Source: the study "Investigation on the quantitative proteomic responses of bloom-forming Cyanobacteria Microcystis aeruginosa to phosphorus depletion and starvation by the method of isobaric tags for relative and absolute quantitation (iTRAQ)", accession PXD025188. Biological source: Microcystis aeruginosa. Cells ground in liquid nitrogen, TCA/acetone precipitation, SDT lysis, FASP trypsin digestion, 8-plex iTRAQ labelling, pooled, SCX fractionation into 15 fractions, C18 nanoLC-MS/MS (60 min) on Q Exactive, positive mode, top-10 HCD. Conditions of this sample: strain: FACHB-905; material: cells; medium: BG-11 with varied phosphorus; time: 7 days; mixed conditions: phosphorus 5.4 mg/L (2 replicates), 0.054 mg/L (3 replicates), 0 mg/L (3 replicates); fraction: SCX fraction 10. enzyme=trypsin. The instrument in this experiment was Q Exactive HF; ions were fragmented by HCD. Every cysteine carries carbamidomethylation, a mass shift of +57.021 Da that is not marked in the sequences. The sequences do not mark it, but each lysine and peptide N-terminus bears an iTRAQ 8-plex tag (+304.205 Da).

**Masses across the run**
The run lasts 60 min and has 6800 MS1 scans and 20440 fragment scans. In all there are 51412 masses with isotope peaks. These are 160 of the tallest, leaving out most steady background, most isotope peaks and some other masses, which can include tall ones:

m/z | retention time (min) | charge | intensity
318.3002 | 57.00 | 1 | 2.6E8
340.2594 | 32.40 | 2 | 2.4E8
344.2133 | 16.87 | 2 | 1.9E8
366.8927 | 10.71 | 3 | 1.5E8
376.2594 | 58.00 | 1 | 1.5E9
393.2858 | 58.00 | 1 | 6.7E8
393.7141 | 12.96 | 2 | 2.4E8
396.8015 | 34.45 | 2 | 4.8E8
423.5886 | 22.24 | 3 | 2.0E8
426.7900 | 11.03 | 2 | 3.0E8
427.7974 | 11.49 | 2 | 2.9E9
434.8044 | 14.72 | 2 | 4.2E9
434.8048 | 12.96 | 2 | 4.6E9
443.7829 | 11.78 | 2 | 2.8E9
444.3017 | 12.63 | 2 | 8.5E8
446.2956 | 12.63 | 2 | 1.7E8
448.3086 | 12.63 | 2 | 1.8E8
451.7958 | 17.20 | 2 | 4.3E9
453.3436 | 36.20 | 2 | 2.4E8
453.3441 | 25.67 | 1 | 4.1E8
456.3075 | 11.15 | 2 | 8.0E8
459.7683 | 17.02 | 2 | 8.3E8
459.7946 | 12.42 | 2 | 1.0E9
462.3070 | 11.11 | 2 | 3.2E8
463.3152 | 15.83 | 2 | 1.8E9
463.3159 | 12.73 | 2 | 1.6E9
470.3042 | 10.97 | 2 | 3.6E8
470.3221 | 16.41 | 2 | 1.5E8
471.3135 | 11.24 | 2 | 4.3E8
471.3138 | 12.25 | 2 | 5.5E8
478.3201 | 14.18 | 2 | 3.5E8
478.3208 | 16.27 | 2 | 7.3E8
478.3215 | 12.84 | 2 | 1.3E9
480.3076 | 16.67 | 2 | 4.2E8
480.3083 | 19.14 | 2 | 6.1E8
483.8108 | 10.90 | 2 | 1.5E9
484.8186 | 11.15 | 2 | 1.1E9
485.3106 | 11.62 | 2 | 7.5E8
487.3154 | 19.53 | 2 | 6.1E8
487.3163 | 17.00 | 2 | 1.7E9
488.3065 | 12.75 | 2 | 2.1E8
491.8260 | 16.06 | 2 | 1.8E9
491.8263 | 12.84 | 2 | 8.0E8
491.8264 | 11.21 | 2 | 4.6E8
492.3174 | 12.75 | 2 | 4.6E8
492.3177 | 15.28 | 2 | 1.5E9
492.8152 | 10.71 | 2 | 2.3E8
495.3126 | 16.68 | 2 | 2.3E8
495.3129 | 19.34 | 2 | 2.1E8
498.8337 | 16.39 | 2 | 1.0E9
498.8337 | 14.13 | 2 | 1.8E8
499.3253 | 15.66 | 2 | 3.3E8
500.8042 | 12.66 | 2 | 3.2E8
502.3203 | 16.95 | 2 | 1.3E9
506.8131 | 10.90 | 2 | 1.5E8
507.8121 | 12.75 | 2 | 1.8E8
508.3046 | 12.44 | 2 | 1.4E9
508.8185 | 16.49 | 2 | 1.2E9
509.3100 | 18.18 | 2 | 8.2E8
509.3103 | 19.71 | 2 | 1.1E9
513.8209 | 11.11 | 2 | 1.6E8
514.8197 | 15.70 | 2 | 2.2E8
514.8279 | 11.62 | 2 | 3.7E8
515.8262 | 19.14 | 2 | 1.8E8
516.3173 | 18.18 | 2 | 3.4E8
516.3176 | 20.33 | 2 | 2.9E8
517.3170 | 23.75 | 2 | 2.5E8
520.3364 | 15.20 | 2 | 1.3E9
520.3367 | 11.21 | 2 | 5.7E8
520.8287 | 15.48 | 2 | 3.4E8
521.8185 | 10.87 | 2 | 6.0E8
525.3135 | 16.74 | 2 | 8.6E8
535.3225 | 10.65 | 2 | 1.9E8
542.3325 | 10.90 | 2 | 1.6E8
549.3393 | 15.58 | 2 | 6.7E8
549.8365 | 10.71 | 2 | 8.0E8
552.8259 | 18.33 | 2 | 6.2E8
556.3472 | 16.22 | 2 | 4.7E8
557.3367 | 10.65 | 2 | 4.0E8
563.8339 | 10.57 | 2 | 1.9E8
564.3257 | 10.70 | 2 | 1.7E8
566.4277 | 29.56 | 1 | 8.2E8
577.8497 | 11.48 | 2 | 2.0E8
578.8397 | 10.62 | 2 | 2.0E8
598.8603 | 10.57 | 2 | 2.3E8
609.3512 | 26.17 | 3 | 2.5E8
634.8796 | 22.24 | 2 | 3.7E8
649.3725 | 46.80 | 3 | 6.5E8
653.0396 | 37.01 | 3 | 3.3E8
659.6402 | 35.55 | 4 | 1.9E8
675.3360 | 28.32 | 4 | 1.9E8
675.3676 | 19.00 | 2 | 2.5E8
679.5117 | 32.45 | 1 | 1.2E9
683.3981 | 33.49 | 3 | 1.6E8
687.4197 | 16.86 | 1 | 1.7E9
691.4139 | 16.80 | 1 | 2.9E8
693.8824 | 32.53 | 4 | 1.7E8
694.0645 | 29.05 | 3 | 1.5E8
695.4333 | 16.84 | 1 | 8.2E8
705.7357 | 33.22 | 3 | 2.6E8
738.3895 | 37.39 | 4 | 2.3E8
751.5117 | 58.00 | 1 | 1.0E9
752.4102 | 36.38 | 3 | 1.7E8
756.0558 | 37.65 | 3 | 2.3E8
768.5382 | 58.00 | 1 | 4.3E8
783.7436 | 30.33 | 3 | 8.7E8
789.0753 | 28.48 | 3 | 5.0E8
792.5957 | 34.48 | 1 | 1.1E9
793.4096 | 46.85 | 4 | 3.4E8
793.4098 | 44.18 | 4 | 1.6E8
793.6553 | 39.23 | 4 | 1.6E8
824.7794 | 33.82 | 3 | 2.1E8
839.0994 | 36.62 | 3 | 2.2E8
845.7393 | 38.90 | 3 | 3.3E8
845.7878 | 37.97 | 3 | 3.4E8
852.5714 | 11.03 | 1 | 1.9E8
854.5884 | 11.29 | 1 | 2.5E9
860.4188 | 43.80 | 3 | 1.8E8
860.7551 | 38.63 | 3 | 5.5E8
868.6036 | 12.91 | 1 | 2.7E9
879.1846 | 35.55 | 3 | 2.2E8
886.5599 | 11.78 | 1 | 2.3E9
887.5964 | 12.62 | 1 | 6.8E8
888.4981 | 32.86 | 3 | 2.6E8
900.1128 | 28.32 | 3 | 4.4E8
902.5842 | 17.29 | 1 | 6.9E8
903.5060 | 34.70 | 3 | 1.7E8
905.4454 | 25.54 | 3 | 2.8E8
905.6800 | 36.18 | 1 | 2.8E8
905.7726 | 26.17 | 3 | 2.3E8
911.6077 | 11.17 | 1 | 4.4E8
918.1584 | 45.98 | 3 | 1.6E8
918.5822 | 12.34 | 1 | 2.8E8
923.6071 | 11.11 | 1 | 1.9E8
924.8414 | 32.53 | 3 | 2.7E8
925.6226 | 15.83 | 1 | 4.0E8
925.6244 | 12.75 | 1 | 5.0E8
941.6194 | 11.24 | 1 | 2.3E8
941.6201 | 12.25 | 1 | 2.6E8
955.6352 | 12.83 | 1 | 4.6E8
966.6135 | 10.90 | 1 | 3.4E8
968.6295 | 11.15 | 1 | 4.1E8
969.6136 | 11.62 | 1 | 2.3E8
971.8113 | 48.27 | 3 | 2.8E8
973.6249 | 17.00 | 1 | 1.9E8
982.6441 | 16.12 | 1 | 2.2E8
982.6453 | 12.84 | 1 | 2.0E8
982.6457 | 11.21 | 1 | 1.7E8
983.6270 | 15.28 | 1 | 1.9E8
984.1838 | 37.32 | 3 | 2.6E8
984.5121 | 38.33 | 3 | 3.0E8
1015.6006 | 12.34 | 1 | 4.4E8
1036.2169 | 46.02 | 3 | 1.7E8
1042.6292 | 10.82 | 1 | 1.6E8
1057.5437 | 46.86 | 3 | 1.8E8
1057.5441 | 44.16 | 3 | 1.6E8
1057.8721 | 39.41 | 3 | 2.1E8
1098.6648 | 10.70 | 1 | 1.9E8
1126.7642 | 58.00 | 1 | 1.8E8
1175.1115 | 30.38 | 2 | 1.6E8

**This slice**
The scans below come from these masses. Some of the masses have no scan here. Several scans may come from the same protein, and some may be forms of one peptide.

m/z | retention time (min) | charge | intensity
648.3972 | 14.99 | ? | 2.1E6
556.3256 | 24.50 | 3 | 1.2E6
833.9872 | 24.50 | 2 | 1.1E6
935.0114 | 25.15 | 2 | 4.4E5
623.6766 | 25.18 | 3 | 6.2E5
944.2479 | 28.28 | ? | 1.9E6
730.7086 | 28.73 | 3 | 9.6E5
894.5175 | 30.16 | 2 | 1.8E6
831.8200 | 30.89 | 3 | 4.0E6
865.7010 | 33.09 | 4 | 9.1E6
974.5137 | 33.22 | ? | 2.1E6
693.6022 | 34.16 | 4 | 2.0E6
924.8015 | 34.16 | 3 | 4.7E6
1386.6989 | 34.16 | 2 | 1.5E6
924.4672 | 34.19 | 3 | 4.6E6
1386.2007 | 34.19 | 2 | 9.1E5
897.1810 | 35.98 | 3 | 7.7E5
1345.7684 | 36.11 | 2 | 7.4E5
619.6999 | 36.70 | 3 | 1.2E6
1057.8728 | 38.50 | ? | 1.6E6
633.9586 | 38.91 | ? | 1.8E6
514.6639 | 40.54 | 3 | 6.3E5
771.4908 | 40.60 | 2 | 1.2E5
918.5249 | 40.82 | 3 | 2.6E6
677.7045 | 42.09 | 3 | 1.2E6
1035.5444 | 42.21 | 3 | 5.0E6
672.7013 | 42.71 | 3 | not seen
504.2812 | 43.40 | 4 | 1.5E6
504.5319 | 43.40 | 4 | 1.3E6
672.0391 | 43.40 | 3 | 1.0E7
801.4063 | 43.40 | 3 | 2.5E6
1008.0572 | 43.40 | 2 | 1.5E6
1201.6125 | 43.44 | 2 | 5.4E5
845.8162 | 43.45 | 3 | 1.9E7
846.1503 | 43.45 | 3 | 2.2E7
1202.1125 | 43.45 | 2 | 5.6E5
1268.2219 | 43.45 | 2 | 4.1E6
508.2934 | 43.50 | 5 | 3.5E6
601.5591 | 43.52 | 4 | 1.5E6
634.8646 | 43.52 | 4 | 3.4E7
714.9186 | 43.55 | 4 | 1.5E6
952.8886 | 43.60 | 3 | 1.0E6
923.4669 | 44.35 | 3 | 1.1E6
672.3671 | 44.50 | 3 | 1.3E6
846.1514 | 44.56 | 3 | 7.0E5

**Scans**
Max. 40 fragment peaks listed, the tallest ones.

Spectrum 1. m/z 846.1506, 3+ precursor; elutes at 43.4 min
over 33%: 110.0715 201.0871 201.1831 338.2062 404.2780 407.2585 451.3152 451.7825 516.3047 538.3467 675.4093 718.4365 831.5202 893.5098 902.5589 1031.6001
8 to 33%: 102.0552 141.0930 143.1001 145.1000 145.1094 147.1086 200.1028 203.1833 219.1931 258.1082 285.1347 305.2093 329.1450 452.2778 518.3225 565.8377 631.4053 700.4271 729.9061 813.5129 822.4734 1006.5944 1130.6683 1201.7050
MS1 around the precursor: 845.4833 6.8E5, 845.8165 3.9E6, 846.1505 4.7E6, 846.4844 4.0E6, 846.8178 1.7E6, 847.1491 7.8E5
Suggested sequence: VGGLSIAEVAQEAIAFHSK at M+1
Confidence: 99%
Protein: glutamate synthase (ferredoxin) (glsF, B0JJU1)
Ions assigned: 1031.6001 (b8) | 538.3467 (y2) | 404.2780 (b1) | 675.4093 (y3) | 110.0715 (imm. H) | 893.5098 (y5) | 451.3152 (y1) | 718.4365 (b5) | 831.5202 (b6) | 902.5589 (b7) | 201.0871 (int AE) | 338.2062 (y3^2+) | 822.4734 (y4) | 700.4271 (b5-H2O) | 329.1450 (int AQE) | 631.4053 (b4) | 1130.6683 (b9) | 200.1028 (int AQ) | 258.1082 (int QE) | 1201.7050 (b10) | 305.2093 (whole tag) | 813.5129 (b6-H2O) | 102.0552 (imm. E) | 285.1347 (int FH) | 518.3225 (b3) | 1006.5944 (y6)

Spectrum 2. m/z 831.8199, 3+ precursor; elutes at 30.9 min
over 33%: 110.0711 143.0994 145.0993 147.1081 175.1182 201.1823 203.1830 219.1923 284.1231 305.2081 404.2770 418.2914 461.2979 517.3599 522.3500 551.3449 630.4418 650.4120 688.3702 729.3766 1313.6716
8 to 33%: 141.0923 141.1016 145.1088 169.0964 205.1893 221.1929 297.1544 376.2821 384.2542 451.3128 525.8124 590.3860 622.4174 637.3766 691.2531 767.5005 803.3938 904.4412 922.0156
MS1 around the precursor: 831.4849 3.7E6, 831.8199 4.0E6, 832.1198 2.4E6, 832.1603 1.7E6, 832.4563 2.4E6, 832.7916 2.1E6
Suggested sequence: VFVPKPAQLTN(+0.98)ASQLNR at M+1
Confidence: 90%
Protein: Fe-S cluster assembly protein (sufD, B0JGC4)
Ions assigned: 688.3702 (y6) | 404.2770 (b1) | 551.3449 (b2) | 650.4120 (b3) | 305.2081 (whole tag) | 1313.6716 (y12) | 175.1182 (y1) | 803.3938 (y7) | 922.0156 (y14^2+) | 376.2821 (a1) | 904.4412 (y8) | 622.4174 (a3) | 590.3860 (b5^2+) | 297.1544 (int PAQ)

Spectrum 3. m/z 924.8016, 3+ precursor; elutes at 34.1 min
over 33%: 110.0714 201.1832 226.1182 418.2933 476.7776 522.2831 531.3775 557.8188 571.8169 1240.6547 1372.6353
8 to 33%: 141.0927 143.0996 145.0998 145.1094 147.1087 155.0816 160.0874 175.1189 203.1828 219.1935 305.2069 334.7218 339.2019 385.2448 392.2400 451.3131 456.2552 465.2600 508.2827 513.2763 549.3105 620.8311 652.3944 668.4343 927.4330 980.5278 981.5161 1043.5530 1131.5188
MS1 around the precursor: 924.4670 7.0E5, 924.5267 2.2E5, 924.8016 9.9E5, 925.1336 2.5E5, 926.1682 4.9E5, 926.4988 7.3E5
Suggested sequence: LLHTCNVVGTPGSGFGAAGEGYFR at M+1
Confidence: 90%
Protein: LL-diaminopimelate aminotransferase (dapL, B0JUM0)
Ions assigned: 522.2831 (b6^2+) | 418.2933 (b1) | 571.8169 (b7^2+) | 531.3775 (b2) | 110.0714 (imm. H) | 1372.6353 (y14) | 175.1189 (y1) | 927.4330 (y9) | 668.4343 (b3) | 465.2600 (b5^2+) | 385.2448 (b4^2+) | 334.7218 (b3^2+) | 155.0816 (int PG) | 513.2763 (b6-H2O^2+) | 1131.5188 (y11) | 456.2552 (b5-H2O^2+) | 1043.5530 (b6)

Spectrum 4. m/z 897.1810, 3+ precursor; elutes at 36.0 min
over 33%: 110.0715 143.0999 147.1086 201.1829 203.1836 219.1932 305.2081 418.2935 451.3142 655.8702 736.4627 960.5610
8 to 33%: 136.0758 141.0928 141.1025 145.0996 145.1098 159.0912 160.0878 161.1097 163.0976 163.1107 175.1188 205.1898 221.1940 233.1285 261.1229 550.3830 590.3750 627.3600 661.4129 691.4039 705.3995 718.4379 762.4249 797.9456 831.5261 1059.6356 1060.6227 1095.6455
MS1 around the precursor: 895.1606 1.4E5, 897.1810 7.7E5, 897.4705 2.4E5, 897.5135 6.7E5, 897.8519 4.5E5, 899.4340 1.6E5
Suggested sequence: LTAAGLEVHGGVNAPYVWVK
Confidence: 99%
Protein: LL-diaminopimelate aminotransferase (dapL, B0JUM0)
Ions assigned: 451.3142 (y1) | 110.0715 (imm. H) | 418.2935 (b1) | 960.5610 (b7) | 736.4627 (y3) | 655.8702 (b11^2+) | 718.4379 (b5) | 550.3830 (y2) | 1059.6356 (b8) | 762.4249 (b13^2+) | 1095.6455 (y6) | 797.9456 (b14^2+) | 136.0758 (imm. Y) | 831.5261 (b6) | 159.0912 (imm. W) | 661.4129 (b4) | 627.3600 (b10^2+) | 590.3750 (b3) | 233.1285 (int PY-CO) | 261.1229 (int PY) | 705.3995 (b12^2+)

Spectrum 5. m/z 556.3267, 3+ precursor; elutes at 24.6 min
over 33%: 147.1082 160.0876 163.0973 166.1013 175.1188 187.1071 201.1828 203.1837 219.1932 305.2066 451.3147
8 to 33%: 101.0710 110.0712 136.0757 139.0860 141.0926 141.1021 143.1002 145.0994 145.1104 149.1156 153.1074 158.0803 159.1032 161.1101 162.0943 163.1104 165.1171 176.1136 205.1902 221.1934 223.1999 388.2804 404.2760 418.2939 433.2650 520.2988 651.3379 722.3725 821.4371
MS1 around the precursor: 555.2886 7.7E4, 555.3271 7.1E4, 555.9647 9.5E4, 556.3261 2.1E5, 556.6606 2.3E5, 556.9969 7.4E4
Suggested sequence: QSMAVINKPA
Confidence: 90%
Protein: Thylakoid-associated protein (MAE_21600, B0JFX7)
Ions assigned: 187.1071 (y2) | 722.3725 (b4) | 433.2650 (b1) | 651.3379 (b3) | 520.2988 (b2) | 821.4371 (b5) | 101.0710 (imm. Q)

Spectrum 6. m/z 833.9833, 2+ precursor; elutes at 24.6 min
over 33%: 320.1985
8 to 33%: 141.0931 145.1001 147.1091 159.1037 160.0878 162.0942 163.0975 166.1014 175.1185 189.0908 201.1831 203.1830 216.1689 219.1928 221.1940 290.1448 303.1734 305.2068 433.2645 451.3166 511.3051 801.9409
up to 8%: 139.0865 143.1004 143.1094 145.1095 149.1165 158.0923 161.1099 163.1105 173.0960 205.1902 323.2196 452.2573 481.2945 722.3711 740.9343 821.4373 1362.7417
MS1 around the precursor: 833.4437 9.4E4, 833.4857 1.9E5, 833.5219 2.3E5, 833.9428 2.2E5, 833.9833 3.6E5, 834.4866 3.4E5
Same neutral mass as scan 5, in a different charge state and at about the same time. The peaks in common include that scan's b1, b4 and b5.
Suggested sequence: QSMAVINKPA
Confidence: 90%
Protein: Thylakoid-associated protein (MAE_21600, B0JFX7)
Ions assigned: 433.2645 (b1) | 722.3711 (b4) | 821.4373 (b5) | 740.9343 (b8^2+)

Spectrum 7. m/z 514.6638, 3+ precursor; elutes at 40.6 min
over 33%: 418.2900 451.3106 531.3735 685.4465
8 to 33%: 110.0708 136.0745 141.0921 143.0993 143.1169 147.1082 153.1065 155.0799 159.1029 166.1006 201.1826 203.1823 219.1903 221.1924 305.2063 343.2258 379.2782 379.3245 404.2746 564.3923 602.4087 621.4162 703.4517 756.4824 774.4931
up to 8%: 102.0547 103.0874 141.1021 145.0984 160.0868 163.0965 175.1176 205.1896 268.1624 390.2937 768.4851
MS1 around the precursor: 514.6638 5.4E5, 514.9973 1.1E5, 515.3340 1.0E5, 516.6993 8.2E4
Suggested sequence: LLATAFGIK
Confidence: 99%
Protein: Phosphofructokinase (MAE_38160, B0JPR4)
Ions assigned: 451.3106 (y1) | 418.2900 (b1) | 685.4465 (b4-H2O) | 531.3735 (b2) | 621.4162 (y3) | 305.2063 (whole tag) | 602.4087 (b3) | 774.4931 (b5) | 564.3923 (y2) | 703.4517 (b4) | 756.4824 (b5-H2O) | 390.2937 (a1) | 768.4851 (y4)

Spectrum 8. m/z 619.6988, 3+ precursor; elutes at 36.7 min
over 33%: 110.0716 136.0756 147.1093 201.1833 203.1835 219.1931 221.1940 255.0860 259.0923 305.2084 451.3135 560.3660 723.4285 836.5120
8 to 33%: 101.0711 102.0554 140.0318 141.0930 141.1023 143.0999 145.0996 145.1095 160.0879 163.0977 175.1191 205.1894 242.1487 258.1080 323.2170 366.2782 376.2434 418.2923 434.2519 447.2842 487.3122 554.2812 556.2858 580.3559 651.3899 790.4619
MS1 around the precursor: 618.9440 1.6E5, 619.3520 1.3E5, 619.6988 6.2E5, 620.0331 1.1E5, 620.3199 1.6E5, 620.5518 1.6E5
Suggested sequence: AALYIIQEAEK
Confidence: 99%
Protein: cysteine synthase (cysM, B0JSI1)
Ions assigned: 451.3135 (y1) | 723.4285 (b4) | 136.0756 (imm. Y) | 560.3660 (b3) | 836.5120 (b5) | 305.2084 (whole tag) | 376.2434 (b1) | 102.0554 (imm. E) | 447.2842 (b2) | 580.3559 (y2) | 651.3899 (y3) | 101.0711 (imm. Q)

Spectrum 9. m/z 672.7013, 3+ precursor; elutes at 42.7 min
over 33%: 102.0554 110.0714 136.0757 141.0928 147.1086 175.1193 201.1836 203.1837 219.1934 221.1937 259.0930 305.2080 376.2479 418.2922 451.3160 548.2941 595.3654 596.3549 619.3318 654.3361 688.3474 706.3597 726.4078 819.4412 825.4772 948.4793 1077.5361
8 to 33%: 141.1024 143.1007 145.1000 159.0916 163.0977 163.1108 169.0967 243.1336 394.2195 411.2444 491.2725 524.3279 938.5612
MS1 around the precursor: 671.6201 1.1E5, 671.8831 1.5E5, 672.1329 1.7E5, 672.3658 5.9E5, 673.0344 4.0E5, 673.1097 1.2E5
Suggested sequence: AGN(+0.98)ASLEELVMALHVR at M+1
Confidence: 90%
Protein: 2-isopropylmalate synthase (leuA, B0JGK2)
Ions assigned: 726.4078 (y6) | 102.0554 (imm. E) | 706.3597 (b5) | 825.4772 (y7) | 110.0714 (imm. H) | 548.2941 (b3) | 175.1193 (y1) | 376.2479 (b1) | 595.3654 (y5) | 1077.5361 (b8) | 259.0930 (int EE) | 688.3474 (b5-H2O) | 619.3318 (b4) | 819.4412 (b6) | 948.4793 (b7) | 243.1336 (int LE) | 394.2195 (y3-NH3) | 411.2444 (y3) | 524.3279 (y4) | 938.5612 (y8)

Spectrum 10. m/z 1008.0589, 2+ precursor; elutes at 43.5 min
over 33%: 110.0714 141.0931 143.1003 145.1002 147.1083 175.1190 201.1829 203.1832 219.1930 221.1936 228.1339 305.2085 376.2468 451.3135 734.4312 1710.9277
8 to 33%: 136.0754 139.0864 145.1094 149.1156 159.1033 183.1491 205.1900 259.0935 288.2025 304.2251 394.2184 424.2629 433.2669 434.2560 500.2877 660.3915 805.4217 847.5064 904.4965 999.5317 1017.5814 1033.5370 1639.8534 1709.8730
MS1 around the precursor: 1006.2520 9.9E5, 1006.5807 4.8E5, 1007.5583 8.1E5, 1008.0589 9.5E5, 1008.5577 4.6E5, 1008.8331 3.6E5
Suggested sequence: AGNASLEELVMALHVR at M+1
Confidence: 50%
Alternative assignments: other (50%)
Protein: 2-isopropylmalate synthase (leuA, B0JGK2), if the peptide is right
Ions assigned: 376.2468 (b1) | 175.1190 (y1) | 110.0714 (imm. H) | 394.2184 (y3-NH3) | 433.2669 (b2)

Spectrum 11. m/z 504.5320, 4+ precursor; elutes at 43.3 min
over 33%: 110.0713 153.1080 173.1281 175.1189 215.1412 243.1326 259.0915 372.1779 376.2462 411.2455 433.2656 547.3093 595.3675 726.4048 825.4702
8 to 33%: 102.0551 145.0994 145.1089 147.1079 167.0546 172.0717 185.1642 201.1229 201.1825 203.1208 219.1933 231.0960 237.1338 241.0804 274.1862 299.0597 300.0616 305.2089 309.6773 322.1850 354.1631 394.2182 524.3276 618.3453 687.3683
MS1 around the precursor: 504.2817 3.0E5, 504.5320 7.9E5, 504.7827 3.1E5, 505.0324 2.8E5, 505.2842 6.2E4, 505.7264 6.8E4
Suggested sequence: AGNASLEELVMALHVR at M+1
Confidence: 99%
Protein: 2-isopropylmalate synthase (leuA, B0JGK2)
Ions assigned: 547.3093 (b3) | 726.4048 (y6) | 376.2462 (b1) | 595.3675 (y5) | 259.0915 (int EE) | 173.1281 (int SL-CO) | 825.4702 (y7) | 175.1189 (y1) | 243.1326 (int LE) | 411.2455 (y3) | 433.2656 (b2) | 110.0713 (imm. H) | 524.3276 (y4) | 305.2089 (whole tag) | 201.1229 (int SL) | 618.3453 (b4) | 102.0551 (imm. E) | 687.3683 (b5-H2O) | 394.2182 (y3-NH3) | 172.0717 (int GN) | 231.0960 (int EE-CO) | 274.1862 (y2) | 241.0804 (int EE-H2O) | 237.1338 (int HV) | 322.1850 (int ALH)

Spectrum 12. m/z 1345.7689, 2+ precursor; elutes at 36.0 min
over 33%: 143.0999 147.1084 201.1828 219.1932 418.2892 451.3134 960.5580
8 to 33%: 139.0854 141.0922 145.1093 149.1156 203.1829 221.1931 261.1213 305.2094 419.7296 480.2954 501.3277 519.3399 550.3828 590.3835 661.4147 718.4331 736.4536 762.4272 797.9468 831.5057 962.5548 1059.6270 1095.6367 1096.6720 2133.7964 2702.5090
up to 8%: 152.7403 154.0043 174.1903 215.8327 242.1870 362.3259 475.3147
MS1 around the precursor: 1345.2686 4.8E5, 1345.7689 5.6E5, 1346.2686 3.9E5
Suggested sequence: LTAAGLEVHGGVNAPYVWVK at M+1
Confidence: 99%
Protein: LL-diaminopimelate aminotransferase (dapL, B0JUM0)
Ions assigned: 451.3134 (y1) | 418.2892 (b1) | 960.5580 (b7) | 550.3828 (y2) | 736.4536 (y3) | 661.4147 (b4) | 590.3835 (b3) | 1059.6270 (b8) | 305.2094 (whole tag) | 762.4272 (b13^2+) | 718.4331 (b5) | 519.3399 (b2) | 797.9468 (b14^2+) | 501.3277 (b2-H2O) | 831.5057 (b6) | 1095.6367 (y6) | 261.1213 (int PY)

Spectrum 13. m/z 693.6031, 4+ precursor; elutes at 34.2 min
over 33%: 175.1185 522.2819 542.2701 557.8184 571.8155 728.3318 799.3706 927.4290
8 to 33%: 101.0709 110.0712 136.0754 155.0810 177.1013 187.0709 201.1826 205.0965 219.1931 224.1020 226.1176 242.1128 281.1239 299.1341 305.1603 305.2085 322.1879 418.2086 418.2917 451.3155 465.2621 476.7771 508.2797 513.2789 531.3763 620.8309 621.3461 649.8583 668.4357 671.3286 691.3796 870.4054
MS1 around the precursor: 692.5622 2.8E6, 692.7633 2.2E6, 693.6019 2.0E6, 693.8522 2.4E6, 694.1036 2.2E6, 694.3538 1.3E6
Suggested sequence: LLHTCNVVGTPGSGFGAAGEGYFR
Confidence: 99%
Protein: LL-diaminopimelate aminotransferase (dapL, B0JUM0)
Ions assigned: 571.8155 (b7^2+) | 522.2819 (b6^2+) | 728.3318 (y6) | 927.4290 (y9) | 799.3706 (y7) | 542.2701 (y4) | 175.1185 (y1) | 621.3461 (b8^2+) | 418.2917 (b1) | 691.3796 (b10-H2O^2+) | 155.0810 (int PG) | 649.8583 (b9^2+) | 136.0754 (imm. Y) | 531.3763 (b2) | 110.0712 (imm. H) | 299.1341 (int PGSG) | 870.4054 (y8) | 224.1020 (int PGS-H2O) | 305.1603 (y2-NH3) | 668.4357 (b3) | 242.1128 (int PGS) | 465.2621 (b5^2+) | 205.0965 (int GF) | 177.1013 (int GF-CO) | 513.2789 (b6-H2O^2+) | 305.2085 (whole tag) | 322.1879 (y2) | 187.0709 (int GE)

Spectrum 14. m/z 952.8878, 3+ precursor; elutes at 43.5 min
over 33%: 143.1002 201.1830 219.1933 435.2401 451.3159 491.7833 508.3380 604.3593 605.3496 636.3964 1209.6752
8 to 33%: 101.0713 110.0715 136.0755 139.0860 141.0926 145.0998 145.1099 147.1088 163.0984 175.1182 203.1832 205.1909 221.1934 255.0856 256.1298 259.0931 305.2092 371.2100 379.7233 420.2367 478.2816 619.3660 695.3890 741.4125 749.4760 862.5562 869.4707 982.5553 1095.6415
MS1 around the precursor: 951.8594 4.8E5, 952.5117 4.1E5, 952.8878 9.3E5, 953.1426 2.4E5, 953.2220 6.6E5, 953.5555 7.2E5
Suggested sequence: DALHQLINPTGLGGFGVLIQGK
Confidence: 99%
Protein: Class I SAM-dependent methyltransferase (MAE_53870, B0JGE3)
Ions assigned: 435.2401 (b5^2+) | 491.7833 (b6^2+) | 605.3496 (b8^2+) | 1209.6752 (b8) | 508.3380 (y2) | 451.3159 (y1) | 604.3593 (b3) | 636.3964 (y3) | 110.0715 (imm. H) | 420.2367 (b1) | 982.5553 (b6) | 1095.6415 (b7) | 869.4707 (b5) | 862.5562 (y5) | 741.4125 (b4) | 749.4760 (y4) | 305.2092 (whole tag) | 619.3660 (y3-NH3) | 256.1298 (int PTG) | 695.3890 (b10-H2O^2+) | 371.2100 (b4^2+) | 101.0713 (imm. Q)

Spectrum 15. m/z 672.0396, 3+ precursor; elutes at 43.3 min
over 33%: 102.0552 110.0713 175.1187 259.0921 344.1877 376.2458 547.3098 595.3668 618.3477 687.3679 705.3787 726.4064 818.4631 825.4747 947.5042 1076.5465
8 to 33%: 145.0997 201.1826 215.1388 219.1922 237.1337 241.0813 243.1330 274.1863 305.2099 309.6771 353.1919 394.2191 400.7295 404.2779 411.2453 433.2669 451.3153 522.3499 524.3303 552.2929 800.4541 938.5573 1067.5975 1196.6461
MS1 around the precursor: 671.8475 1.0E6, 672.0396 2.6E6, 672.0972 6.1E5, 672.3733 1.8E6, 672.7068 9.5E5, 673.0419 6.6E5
Suggested sequence: AGNASLEELVMALHVR
Confidence: 99%
Protein: 2-isopropylmalate synthase (leuA, B0JGK2)
Ions assigned: 726.4064 (y6) | 825.4747 (y7) | 705.3787 (b5) | 110.0713 (imm. H) | 687.3679 (b5-H2O) | 595.3668 (y5) | 102.0552 (imm. E) | 259.0921 (int EE) | 1076.5465 (b8) | 547.3098 (b3) | 175.1187 (y1) | 618.3477 (b4) | 376.2458 (b1) | 818.4631 (b6) | 947.5042 (b7) | 411.2453 (y3) | 938.5573 (y8) | 524.3303 (y4) | 243.1330 (int LE) | 1067.5975 (y9) | 394.2191 (y3-NH3) | 274.1863 (y2) | 241.0813 (int EE-H2O) | 305.2099 (whole tag) | 215.1388 (int LE-CO) | 800.4541 (b6-H2O) | 1196.6461 (y10) | 433.2669 (b2) | 237.1337 (int HV)

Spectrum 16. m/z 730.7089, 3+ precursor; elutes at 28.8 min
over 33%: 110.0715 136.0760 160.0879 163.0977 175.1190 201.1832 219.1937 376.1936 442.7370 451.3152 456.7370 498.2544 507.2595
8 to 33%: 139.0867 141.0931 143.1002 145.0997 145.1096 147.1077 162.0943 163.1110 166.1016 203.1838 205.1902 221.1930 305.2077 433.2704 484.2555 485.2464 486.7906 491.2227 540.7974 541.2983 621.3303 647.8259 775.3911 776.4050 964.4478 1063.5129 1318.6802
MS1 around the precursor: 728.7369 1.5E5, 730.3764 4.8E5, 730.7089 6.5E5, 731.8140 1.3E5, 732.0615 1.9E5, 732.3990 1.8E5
Suggested sequence: QMGPGHTIVTVLCDGGSR at M+1
Confidence: 99%
Protein: cysteine synthase (cysM, B0JSI1)
Ions assigned: 376.1936 (y4) | 110.0715 (imm. H) | 498.2544 (b7-H2O^2+) | 175.1190 (y1) | 160.0879 (y3^2+) | 507.2595 (b7^2+) | 456.7370 (b6^2+) | 433.2704 (b1) | 621.3303 (b3) | 1063.5129 (y10) | 964.4478 (y9) | 491.2227 (y5)

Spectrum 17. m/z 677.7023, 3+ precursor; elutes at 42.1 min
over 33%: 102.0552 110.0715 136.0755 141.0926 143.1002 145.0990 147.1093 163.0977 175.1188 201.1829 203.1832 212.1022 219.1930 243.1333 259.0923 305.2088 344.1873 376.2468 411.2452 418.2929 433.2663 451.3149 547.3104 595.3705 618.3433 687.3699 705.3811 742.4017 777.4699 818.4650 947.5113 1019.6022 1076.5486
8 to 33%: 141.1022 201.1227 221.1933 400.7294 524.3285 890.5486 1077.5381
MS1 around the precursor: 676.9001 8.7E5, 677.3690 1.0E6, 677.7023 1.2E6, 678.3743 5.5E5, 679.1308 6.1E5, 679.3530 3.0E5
Suggested sequence: AGNASLEELVM(+15.99)ALHVR at M+1
Confidence: 99%
Protein: 2-isopropylmalate synthase (leuA, B0JGK2)
Ions assigned: 102.0552 (imm. E) | 175.1188 (y1) | 705.3811 (b5) | 547.3104 (b3) | 687.3699 (b5-H2O) | 376.2468 (b1) | 777.4699 (y7-CH4SO) | 618.3433 (b4) | 1076.5486 (b8) | 110.0715 (imm. H) | 595.3705 (y5) | 818.4650 (b6) | 259.0923 (int EE) | 742.4017 (y6) | 1019.6022 (y9-CH4SO) | 947.5113 (b7) | 411.2452 (y3) | 243.1333 (int LE) | 433.2663 (b2) | 890.5486 (y8-CH4SO) | 524.3285 (y4) | 201.1227 (int SL)

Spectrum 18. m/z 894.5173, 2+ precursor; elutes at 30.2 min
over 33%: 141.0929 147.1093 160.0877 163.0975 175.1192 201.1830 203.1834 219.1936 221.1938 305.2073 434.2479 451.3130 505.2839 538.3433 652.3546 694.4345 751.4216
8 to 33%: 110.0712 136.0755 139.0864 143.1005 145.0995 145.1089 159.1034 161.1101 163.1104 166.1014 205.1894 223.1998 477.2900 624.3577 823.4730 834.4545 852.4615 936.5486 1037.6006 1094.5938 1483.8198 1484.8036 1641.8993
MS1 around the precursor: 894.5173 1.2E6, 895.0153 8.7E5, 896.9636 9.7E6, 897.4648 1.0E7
Suggested sequence: EAFVTIEGVSK
Confidence: 99%
Protein: Bicarbonate transport system ATP-binding protein (MAE_20020, B0JXJ7)
Ions assigned: 434.2479 (b1) | 305.2073 (whole tag) | 652.3546 (b3) | 751.4216 (b4) | 505.2839 (b2) | 451.3130 (y1) | 538.3433 (y2) | 694.4345 (y4) | 834.4545 (b5-H2O) | 852.4615 (b5) | 936.5486 (y6) | 823.4730 (y5) | 624.3577 (a3) | 1094.5938 (b7) | 1037.6006 (y7) | 477.2900 (a2)

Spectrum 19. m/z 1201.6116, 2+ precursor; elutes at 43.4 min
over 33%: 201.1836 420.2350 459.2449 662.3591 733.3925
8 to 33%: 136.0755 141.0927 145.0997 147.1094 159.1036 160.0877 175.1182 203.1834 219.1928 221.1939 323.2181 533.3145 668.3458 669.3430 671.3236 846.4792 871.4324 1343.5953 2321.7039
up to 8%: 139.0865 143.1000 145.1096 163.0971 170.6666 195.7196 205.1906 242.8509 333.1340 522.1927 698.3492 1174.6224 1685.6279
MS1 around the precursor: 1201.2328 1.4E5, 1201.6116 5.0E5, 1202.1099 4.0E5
Suggested sequence: DLEAIVNDEIDTVPDHFR
Confidence: 99%
Protein: 2-isopropylmalate synthase (leuA, B0JGK2)
Ions assigned: 420.2350 (b1) | 459.2449 (y3) | 733.3925 (b4) | 662.3591 (b3) | 871.4324 (y7) | 671.3236 (y5) | 846.4792 (b5) | 175.1182 (y1) | 533.3145 (b2) | 1343.5953 (y11) | 1174.6224 (b8)

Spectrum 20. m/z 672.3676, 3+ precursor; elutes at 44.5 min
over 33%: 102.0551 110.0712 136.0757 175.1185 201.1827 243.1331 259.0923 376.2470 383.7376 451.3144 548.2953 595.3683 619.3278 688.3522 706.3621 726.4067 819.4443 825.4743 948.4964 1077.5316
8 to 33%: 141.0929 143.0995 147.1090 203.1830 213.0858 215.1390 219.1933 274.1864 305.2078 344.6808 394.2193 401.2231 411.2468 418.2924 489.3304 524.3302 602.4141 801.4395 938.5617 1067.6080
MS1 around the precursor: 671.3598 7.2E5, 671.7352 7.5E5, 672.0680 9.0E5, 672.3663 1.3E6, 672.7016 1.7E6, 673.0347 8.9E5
Against scan 15, the neutral mass is about 0.98 Da heavier. Recurring here: scan 15's y2, y3, y4, y5, y6, y7, y8 and y9. Shifted by that mass: scan 15's b3 to 548.2953, b4 to 619.3278, b5 to 706.3621, b6 to 819.4443, b7 to 948.4964.
Suggested sequence: AGN(+0.98)ASLEELVMALHVR
Confidence: 98%
Protein: 2-isopropylmalate synthase (leuA, B0JGK2)
Ions assigned: 726.4067 (y6) | 825.4743 (y7) | 706.3621 (b5) | 688.3522 (b5-H2O) | 102.0551 (imm. E) | 175.1185 (y1) | 548.2953 (b3) | 595.3683 (y5) | 1077.5316 (b8) | 259.0923 (int EE) | 619.3278 (b4) | 110.0712 (imm. H) | 948.4964 (b7) | 819.4443 (b6) | 376.2470 (b1) | 243.1331 (int LE) | 524.3302 (y4) | 411.2468 (y3) | 938.5617 (y8) | 1067.6080 (y9) | 215.1390 (int LE-CO) | 274.1864 (y2) | 801.4395 (b6-H2O) | 394.2193 (y3-NH3)

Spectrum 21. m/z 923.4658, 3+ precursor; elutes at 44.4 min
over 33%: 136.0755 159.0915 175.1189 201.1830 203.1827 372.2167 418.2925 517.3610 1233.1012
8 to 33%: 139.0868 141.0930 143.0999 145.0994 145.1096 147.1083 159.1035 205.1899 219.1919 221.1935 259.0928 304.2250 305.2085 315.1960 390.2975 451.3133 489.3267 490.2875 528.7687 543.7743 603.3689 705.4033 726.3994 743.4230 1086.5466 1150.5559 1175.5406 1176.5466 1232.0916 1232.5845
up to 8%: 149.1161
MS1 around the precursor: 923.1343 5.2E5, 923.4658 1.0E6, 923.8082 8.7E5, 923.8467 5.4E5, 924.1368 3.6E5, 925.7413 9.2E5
Suggested sequence: LASEMENAIWANQFDNLANRR at M+1
Confidence: 85%
Alternative assignments: other (15%)
Protein: cysteine synthase (cysM, B0JSI1)
Ions assigned: 418.2925 (b1) | 372.2167 (y6^2+) | 175.1189 (y1) | 159.0915 (imm. W) | 305.2085 (whole tag) | 1150.5559 (b8) | 743.4230 (y6) | 705.4033 (b4) | 315.1960 (y5^2+) | 1175.5406 (y20^2+) | 489.3267 (b2) | 390.2975 (a1) | 726.3994 (y6-NH3)

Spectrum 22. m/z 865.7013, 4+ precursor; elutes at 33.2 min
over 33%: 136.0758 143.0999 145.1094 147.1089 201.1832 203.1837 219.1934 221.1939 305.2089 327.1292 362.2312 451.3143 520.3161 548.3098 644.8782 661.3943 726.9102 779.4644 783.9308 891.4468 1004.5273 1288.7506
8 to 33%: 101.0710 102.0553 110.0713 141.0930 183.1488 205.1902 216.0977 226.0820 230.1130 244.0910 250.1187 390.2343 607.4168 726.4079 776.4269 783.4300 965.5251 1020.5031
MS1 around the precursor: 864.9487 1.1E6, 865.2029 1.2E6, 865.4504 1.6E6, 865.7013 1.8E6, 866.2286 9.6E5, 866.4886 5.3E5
Suggested sequence: GLGEMMPQQLWDTTM(+15.99)NPETRTLKR at M+2
Confidence: 20%
Alternative assignments: GLGEM(+15.99)MPQQLWDTTMNPETRTLKR at M+2 (5%); other (75%)
Protein: DNA gyrase subunit B (gyrB, B0JVQ2), if the peptide is right
Ions assigned for the leading candidate: 661.3943 (b4) | 362.2312 (b1) | 305.2089 (whole tag) | 783.9308 (y10^2+ 13C) | 607.4168 (y2) | 783.4300 (y10^2+) | 101.0710 (imm. Q) | 102.0553 (imm. E) | 1020.5031 (b7)

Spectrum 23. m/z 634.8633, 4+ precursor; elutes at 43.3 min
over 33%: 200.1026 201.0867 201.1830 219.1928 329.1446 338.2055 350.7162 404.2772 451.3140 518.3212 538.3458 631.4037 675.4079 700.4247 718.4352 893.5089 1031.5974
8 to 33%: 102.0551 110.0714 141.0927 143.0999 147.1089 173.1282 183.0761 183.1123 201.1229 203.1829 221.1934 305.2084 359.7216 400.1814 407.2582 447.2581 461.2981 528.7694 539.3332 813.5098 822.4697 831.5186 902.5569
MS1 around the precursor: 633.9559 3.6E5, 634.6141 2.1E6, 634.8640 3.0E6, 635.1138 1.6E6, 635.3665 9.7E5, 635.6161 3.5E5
Suggested sequence: VGGLSIAEVAQEAIAFHSK at M+1
Confidence: 95%
Protein: glutamate synthase (ferredoxin) (glsF, B0JJU1)
Ions assigned: 700.4247 (b5-H2O) | 718.4352 (b5) | 538.3458 (y2) | 404.2772 (b1) | 451.3140 (y1) | 201.0867 (int AE) | 518.3212 (b3) | 675.4079 (y3) | 631.4037 (b4) | 893.5089 (y5) | 200.1026 (int AQ) | 329.1446 (int AQE) | 1031.5974 (b8) | 338.2055 (y3^2+) | 305.2084 (whole tag) | 110.0714 (imm. H) | 201.1229 (int LS) | 822.4697 (y4) | 902.5569 (b7) | 102.0551 (imm. E) | 447.2581 (y5^2+) | 831.5186 (b6) | 813.5098 (b6-H2O) | 173.1282 (int LS-CO) | 461.2981 (b2) | 183.1123 (int LS-H2O) | 400.1814 (int AQEA) | 183.0761 (int AE-H2O)

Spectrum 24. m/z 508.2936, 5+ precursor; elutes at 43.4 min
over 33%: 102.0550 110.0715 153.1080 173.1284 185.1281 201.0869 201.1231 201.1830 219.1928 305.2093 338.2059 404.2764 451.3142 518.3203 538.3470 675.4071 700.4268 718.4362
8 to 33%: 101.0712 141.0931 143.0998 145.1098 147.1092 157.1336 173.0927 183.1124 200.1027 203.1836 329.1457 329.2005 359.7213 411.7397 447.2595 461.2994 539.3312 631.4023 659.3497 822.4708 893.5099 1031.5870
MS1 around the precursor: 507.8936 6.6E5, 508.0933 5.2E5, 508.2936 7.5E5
Suggested sequence: VGGLSIAEVAQEAIAFHSK at M+2
Confidence: 98%
Protein: glutamate synthase (ferredoxin) (glsF, B0JJU1)
Ions assigned: 518.3203 (b3) | 201.0869 (int AE) | 538.3470 (y2) | 173.1284 (int LS-CO) | 404.2764 (b1) | 451.3142 (y1) | 338.2059 (y3^2+) | 675.4071 (y3) | 305.2093 (whole tag) | 110.0715 (imm. H) | 102.0550 (imm. E) | 201.1231 (int LS) | 700.4268 (b5-H2O) | 718.4362 (b5) | 185.1281 (int IA) | 631.4023 (b4) | 447.2595 (y5^2+) | 200.1027 (int AQ) | 461.2994 (b2) | 173.0927 (int AE-CO) | 329.1457 (int AQE) | 893.5099 (y5) | 329.2005 (y3-H2O^2+) | 101.0712 (imm. Q) | 659.3497 (y9-NH3^2+) | 157.1336 (int IA-CO) | 183.1124 (int LS-H2O) | 411.7397 (y4^2+) | 1031.5870 (b8) | 822.4708 (y4)

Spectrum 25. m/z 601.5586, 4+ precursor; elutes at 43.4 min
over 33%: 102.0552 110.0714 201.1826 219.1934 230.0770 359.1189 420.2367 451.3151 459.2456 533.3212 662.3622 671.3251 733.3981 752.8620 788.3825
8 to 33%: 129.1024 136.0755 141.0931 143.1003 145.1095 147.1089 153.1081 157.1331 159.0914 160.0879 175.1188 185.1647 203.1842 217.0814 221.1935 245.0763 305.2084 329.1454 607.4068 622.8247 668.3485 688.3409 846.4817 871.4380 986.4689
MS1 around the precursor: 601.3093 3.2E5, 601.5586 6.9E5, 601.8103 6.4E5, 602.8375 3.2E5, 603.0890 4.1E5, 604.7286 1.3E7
Suggested sequence: DLEAIVNDEIDTVPDHFR at M+1
Confidence: 95%
Protein: 2-isopropylmalate synthase (leuA, B0JGK2)
Ions assigned: 420.2367 (b1) | 671.3251 (y5) | 662.3622 (b3) | 733.3981 (b4) | 459.2456 (y3) | 102.0552 (imm. E) | 533.3212 (b2) | 110.0714 (imm. H) | 230.0770 (int ND) | 359.1189 (int NDE) | 175.1188 (y1) | 986.4689 (y8) | 871.4380 (y7) | 846.4817 (b5) | 245.0763 (int DE) | 217.0814 (int DT) | 329.1454 (int VND)

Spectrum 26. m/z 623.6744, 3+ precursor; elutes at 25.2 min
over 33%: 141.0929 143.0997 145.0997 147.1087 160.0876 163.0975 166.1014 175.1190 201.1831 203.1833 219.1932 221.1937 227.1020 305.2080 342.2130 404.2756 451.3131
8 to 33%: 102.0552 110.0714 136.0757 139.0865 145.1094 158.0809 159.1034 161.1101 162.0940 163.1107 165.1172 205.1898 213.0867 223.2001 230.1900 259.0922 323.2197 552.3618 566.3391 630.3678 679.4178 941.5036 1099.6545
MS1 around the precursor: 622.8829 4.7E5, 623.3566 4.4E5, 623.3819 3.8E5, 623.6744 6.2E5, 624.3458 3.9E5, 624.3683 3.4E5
Suggested sequence: VPEPEFEGQTK
Confidence: 90%
Protein: DNA gyrase subunit B (gyrB, B0JVQ2)
Ions assigned: 451.3131 (y1) | 404.2756 (b1) | 630.3678 (b3) | 552.3618 (y2) | 102.0552 (imm. E)

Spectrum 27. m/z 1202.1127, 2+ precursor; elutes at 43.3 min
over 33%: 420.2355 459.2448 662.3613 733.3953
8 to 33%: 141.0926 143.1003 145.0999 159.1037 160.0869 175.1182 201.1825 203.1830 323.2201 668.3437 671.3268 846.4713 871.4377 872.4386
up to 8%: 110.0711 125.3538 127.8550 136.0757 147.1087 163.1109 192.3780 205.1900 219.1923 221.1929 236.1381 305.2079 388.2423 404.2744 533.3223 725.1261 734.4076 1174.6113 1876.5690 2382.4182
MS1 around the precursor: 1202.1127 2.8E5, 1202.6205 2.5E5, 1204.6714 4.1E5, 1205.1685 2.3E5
Suggested sequence: DLEAIVNDEIDTVPDHFR at M+1
Confidence: 99%
Protein: 2-isopropylmalate synthase (leuA, B0JGK2)
Ions assigned: 420.2355 (b1) | 459.2448 (y3) | 733.3953 (b4) | 662.3613 (b3) | 872.4386 (y7 13C) | 175.1182 (y1) | 871.4377 (y7) | 846.4713 (b5) | 671.3268 (y5) | 533.3223 (b2) | 110.0711 (imm. H) | 1174.6113 (b8)

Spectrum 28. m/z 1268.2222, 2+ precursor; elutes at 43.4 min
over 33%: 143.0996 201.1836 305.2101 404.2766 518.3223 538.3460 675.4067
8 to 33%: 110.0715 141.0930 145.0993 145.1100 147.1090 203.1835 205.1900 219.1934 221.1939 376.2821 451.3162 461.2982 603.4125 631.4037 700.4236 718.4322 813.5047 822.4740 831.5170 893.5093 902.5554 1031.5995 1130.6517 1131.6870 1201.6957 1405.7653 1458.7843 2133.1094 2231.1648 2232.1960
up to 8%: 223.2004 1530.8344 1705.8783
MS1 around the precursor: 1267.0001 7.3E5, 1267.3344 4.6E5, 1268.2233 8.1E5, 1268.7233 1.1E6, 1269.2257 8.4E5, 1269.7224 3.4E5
Suggested sequence: VGGLSIAEVAQEAIAFHSK
Confidence: 99%
Protein: glutamate synthase (ferredoxin) (glsF, B0JJU1)
Ions assigned: 404.2766 (b1) | 538.3460 (y2) | 675.4067 (y3) | 305.2101 (whole tag) | 518.3223 (b3) | 718.4322 (b5) | 631.4037 (b4) | 893.5093 (y5) | 451.3162 (y1) | 1031.5995 (b8) | 461.2982 (b2) | 902.5554 (b7) | 822.4740 (y4) | 376.2821 (a1) | 603.4125 (a4) | 831.5170 (b6) | 1405.7653 (y10) | 813.5047 (b6-H2O) | 1130.6517 (b9) | 700.4236 (b5-H2O) | 110.0715 (imm. H) | 1201.6957 (b10) | 1458.7843 (b12)

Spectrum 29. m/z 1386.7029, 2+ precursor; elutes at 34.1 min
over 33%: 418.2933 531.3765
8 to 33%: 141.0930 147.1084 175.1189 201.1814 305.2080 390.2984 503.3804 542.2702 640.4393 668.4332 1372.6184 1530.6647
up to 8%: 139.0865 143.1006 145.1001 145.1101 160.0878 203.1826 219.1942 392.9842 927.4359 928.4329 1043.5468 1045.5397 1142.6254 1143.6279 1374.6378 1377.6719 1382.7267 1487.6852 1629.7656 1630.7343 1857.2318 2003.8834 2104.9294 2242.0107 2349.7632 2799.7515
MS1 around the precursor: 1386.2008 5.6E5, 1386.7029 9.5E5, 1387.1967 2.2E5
Suggested sequence: LLHTCNVVGTPGSGFGAAGEGYFR at M+1
Confidence: 90%
Protein: LL-diaminopimelate aminotransferase (dapL, B0JUM0)
Ions assigned: 418.2933 (b1) | 531.3765 (b2) | 1372.6184 (y14) | 175.1189 (y1) | 542.2702 (y4) | 1530.6647 (y16) | 668.4332 (b3) | 640.4393 (a3) | 390.2984 (a1) | 503.3804 (a2) | 1043.5468 (b6) | 1143.6279 (b7 13C) | 1377.6719 (precursor-NH3^2+) | 928.4329 (y9 13C) | 1629.7656 (y17) | 1142.6254 (b7) | 1382.7267 (b10-NH3) | 927.4359 (y9)

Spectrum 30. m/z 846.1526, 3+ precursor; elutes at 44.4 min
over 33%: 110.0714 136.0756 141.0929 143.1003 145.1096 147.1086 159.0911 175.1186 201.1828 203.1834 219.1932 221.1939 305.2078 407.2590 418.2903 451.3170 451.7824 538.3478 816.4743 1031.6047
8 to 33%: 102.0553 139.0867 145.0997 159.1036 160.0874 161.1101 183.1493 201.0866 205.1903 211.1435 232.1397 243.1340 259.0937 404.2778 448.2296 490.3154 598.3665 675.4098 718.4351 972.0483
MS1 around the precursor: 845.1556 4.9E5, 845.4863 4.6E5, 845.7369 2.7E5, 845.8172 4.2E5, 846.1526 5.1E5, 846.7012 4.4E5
Suggested sequence: VGGLSIAEVAQEAIAFHSK at M+1
Confidence: 85%
Alternative assignments: other (15%)
Protein: glutamate synthase (ferredoxin) (glsF, B0JJU1)
Ions assigned: 110.0714 (imm. H) | 451.3170 (y1) | 1031.6047 (b8) | 538.3478 (y2) | 404.2778 (b1) | 102.0553 (imm. E) | 675.4098 (y3) | 718.4351 (b5)

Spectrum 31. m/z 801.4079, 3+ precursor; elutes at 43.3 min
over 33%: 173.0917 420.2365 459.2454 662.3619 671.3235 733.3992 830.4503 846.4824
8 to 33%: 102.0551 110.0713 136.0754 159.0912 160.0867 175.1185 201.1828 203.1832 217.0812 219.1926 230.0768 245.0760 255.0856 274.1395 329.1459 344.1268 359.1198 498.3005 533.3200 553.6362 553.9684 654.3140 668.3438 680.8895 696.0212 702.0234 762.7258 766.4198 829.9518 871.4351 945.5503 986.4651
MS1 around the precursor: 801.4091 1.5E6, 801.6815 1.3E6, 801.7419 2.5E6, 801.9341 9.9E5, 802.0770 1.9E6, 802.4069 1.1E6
Same neutral mass as scan 19, in a different charge state and at about the same time. The peaks in common include scan 19's b2, b3, b4, b5, y1, y3, y5 and y7.
Suggested sequence: DLEAIVNDEIDTVPDHFR
Confidence: 99%
Protein: 2-isopropylmalate synthase (leuA, B0JGK2)
Ions assigned: 733.3992 (b4) | 459.2454 (y3) | 846.4824 (b5) | 671.3235 (y5) | 662.3619 (b3) | 420.2365 (b1) | 175.1185 (y1) | 986.4651 (y8) | 871.4351 (y7) | 110.0713 (imm. H) | 230.0768 (int ND) | 533.3200 (b2) | 945.5503 (b6) | 359.1198 (int NDE) | 217.0812 (int DT) | 245.0760 (int DE) | 102.0551 (imm. E) | 329.1459 (int VND)

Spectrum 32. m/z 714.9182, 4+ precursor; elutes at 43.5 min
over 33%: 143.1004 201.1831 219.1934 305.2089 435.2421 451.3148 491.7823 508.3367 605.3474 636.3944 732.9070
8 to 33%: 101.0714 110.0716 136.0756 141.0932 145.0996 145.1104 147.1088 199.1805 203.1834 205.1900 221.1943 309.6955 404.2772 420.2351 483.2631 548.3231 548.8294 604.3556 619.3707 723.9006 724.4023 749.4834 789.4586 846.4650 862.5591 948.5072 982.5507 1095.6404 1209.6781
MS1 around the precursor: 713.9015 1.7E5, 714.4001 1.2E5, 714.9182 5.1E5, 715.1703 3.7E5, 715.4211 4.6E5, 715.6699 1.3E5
Same neutral mass as scan 14, at another charge and at about the same time. Recurring here: scan 14's b7, b8, b8^2+, y1, y2, y3, y4 and y5.
Suggested sequence: DALHQLINPTGLGGFGVLIQGK
Confidence: 99%
Protein: Class I SAM-dependent methyltransferase (MAE_53870, B0JGE3)
Ions assigned: 508.3367 (y2) | 605.3474 (b8^2+) | 451.3148 (y1) | 435.2421 (b5^2+) | 491.7823 (b6^2+) | 732.9070 (b11^2+) | 636.3944 (y3) | 305.2089 (whole tag) | 619.3707 (y3-NH3) | 749.4834 (y4) | 110.0716 (imm. H) | 1209.6781 (b8) | 846.4650 (b14^2+) | 724.4023 (b11-NH3^2+) | 483.2631 (b6-NH3^2+) | 1095.6404 (b7) | 548.8294 (b7^2+ 13C) | 548.3231 (b7^2+) | 862.5591 (y5) | 420.2351 (b1) | 789.4586 (b12^2+) | 101.0714 (imm. Q) | 723.9006 (b11-H2O^2+) | 982.5507 (b6) | 604.3556 (b3) | 948.5072 (b16^2+)

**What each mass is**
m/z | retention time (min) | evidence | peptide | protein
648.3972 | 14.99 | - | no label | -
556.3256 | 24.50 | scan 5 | QSMAVINKPA | Thylakoid-associated protein (B0JFX7)
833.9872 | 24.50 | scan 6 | QSMAVINKPA | Thylakoid-associated protein (B0JFX7)
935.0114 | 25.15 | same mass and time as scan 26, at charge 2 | VPEPEFEGQTK | gyrB
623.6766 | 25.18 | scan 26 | VPEPEFEGQTK | gyrB
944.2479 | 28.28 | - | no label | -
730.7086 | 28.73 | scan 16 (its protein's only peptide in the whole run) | QMGPGHTIVTVLCDGGSR at M+1 | cysM (rests on one peptide)
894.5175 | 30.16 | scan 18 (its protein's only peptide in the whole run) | EAFVTIEGVSK | Bicarbonate transport system ATP-binding protein (B0JXJ7) (rests on one peptide)
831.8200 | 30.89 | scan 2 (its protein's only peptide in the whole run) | VFVPKPAQLTN(+0.98)ASQLNR at M+1 | sufD (rests on one peptide)
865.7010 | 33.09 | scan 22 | GLGEMMPQQLWDTTM(+15.99)NPETRTLKR at M+2 (only a guess) | gyrB, if the peptide is right
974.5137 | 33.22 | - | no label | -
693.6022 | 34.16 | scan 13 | LLHTCNVVGTPGSGFGAAGEGYFR | dapL
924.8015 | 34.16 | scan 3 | LLHTCNVVGTPGSGFGAAGEGYFR at M+1 | dapL
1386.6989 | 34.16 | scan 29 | LLHTCNVVGTPGSGFGAAGEGYFR at M+1 | dapL
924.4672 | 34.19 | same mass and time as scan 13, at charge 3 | LLHTCNVVGTPGSGFGAAGEGYFR | dapL
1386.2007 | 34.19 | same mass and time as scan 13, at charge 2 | LLHTCNVVGTPGSGFGAAGEGYFR | dapL
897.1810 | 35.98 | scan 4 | LTAAGLEVHGGVNAPYVWVK | dapL
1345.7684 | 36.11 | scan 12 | LTAAGLEVHGGVNAPYVWVK at M+1 | dapL
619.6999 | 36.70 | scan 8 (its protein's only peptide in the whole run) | AALYIIQEAEK | cysM (rests on one peptide)
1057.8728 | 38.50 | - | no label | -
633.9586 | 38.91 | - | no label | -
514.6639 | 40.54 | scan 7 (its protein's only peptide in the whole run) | LLATAFGIK | Phosphofructokinase (B0JPR4) (rests on one peptide)
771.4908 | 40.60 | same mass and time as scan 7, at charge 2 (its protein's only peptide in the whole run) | LLATAFGIK | Phosphofructokinase (B0JPR4) (rests on one peptide)
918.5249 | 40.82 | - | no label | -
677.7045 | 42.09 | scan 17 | AGNASLEELVM(+15.99)ALHVR at M+1 | leuA
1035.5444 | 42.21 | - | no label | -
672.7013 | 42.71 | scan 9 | AGN(+0.98)ASLEELVMALHVR at M+1 | leuA
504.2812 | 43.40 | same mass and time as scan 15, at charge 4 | AGNASLEELVMALHVR | leuA
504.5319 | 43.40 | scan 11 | AGNASLEELVMALHVR at M+1 | leuA
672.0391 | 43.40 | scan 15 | AGNASLEELVMALHVR | leuA
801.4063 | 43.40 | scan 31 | DLEAIVNDEIDTVPDHFR | leuA
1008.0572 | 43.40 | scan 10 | AGNASLEELVMALHVR at M+1 (only a guess) | leuA, if the peptide is right
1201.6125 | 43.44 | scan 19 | DLEAIVNDEIDTVPDHFR | leuA
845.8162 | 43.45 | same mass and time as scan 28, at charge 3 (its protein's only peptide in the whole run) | VGGLSIAEVAQEAIAFHSK | glsF (rests on one peptide)
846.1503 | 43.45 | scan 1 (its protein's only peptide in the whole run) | VGGLSIAEVAQEAIAFHSK at M+1 | glsF (rests on one peptide)
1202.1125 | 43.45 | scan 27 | DLEAIVNDEIDTVPDHFR at M+1 | leuA
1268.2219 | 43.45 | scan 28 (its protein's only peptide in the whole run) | VGGLSIAEVAQEAIAFHSK | glsF (rests on one peptide)
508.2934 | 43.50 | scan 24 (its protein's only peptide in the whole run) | VGGLSIAEVAQEAIAFHSK at M+2 | glsF (rests on one peptide)
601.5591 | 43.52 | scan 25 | DLEAIVNDEIDTVPDHFR at M+1 | leuA
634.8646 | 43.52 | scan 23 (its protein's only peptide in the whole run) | VGGLSIAEVAQEAIAFHSK at M+1 | glsF (rests on one peptide)
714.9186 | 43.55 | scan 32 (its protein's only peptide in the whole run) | DALHQLINPTGLGGFGVLIQGK | Class I SAM-dependent methyltransferase (B0JGE3) (rests on one peptide)
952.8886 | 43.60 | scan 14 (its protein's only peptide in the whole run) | DALHQLINPTGLGGFGVLIQGK | Class I SAM-dependent methyltransferase (B0JGE3) (rests on one peptide)
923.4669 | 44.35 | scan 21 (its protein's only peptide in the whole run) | LASEMENAIWANQFDNLANRR at M+1 | cysM (rests on one peptide)
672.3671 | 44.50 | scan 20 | AGN(+0.98)ASLEELVMALHVR | leuA
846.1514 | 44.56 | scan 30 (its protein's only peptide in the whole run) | VGGLSIAEVAQEAIAFHSK at M+1 | glsF (rests on one peptide)

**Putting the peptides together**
- Scans 3, 4, 12, 13 and 29: 2 peptides of LL-diaminopimelate aminotransferase (dapL, B0JUM0). These scans cover residues 332-351 and 365-388 of its 411 residues.
- Scans 8, 16 and 21: 3 peptides of cysteine synthase (cysM, B0JSI1). These scans cover residues 47-57, 134-154 and 288-305 of its 322 residues.
- Scans 9, 11, 15, 17, 19, 20, 25, 27 and 31: 2 peptides of 2-isopropylmalate synthase (leuA, B0JGK2). These scans cover residues 243-258 and 392-409 of its 533 residues. Scan 10 may belong here too.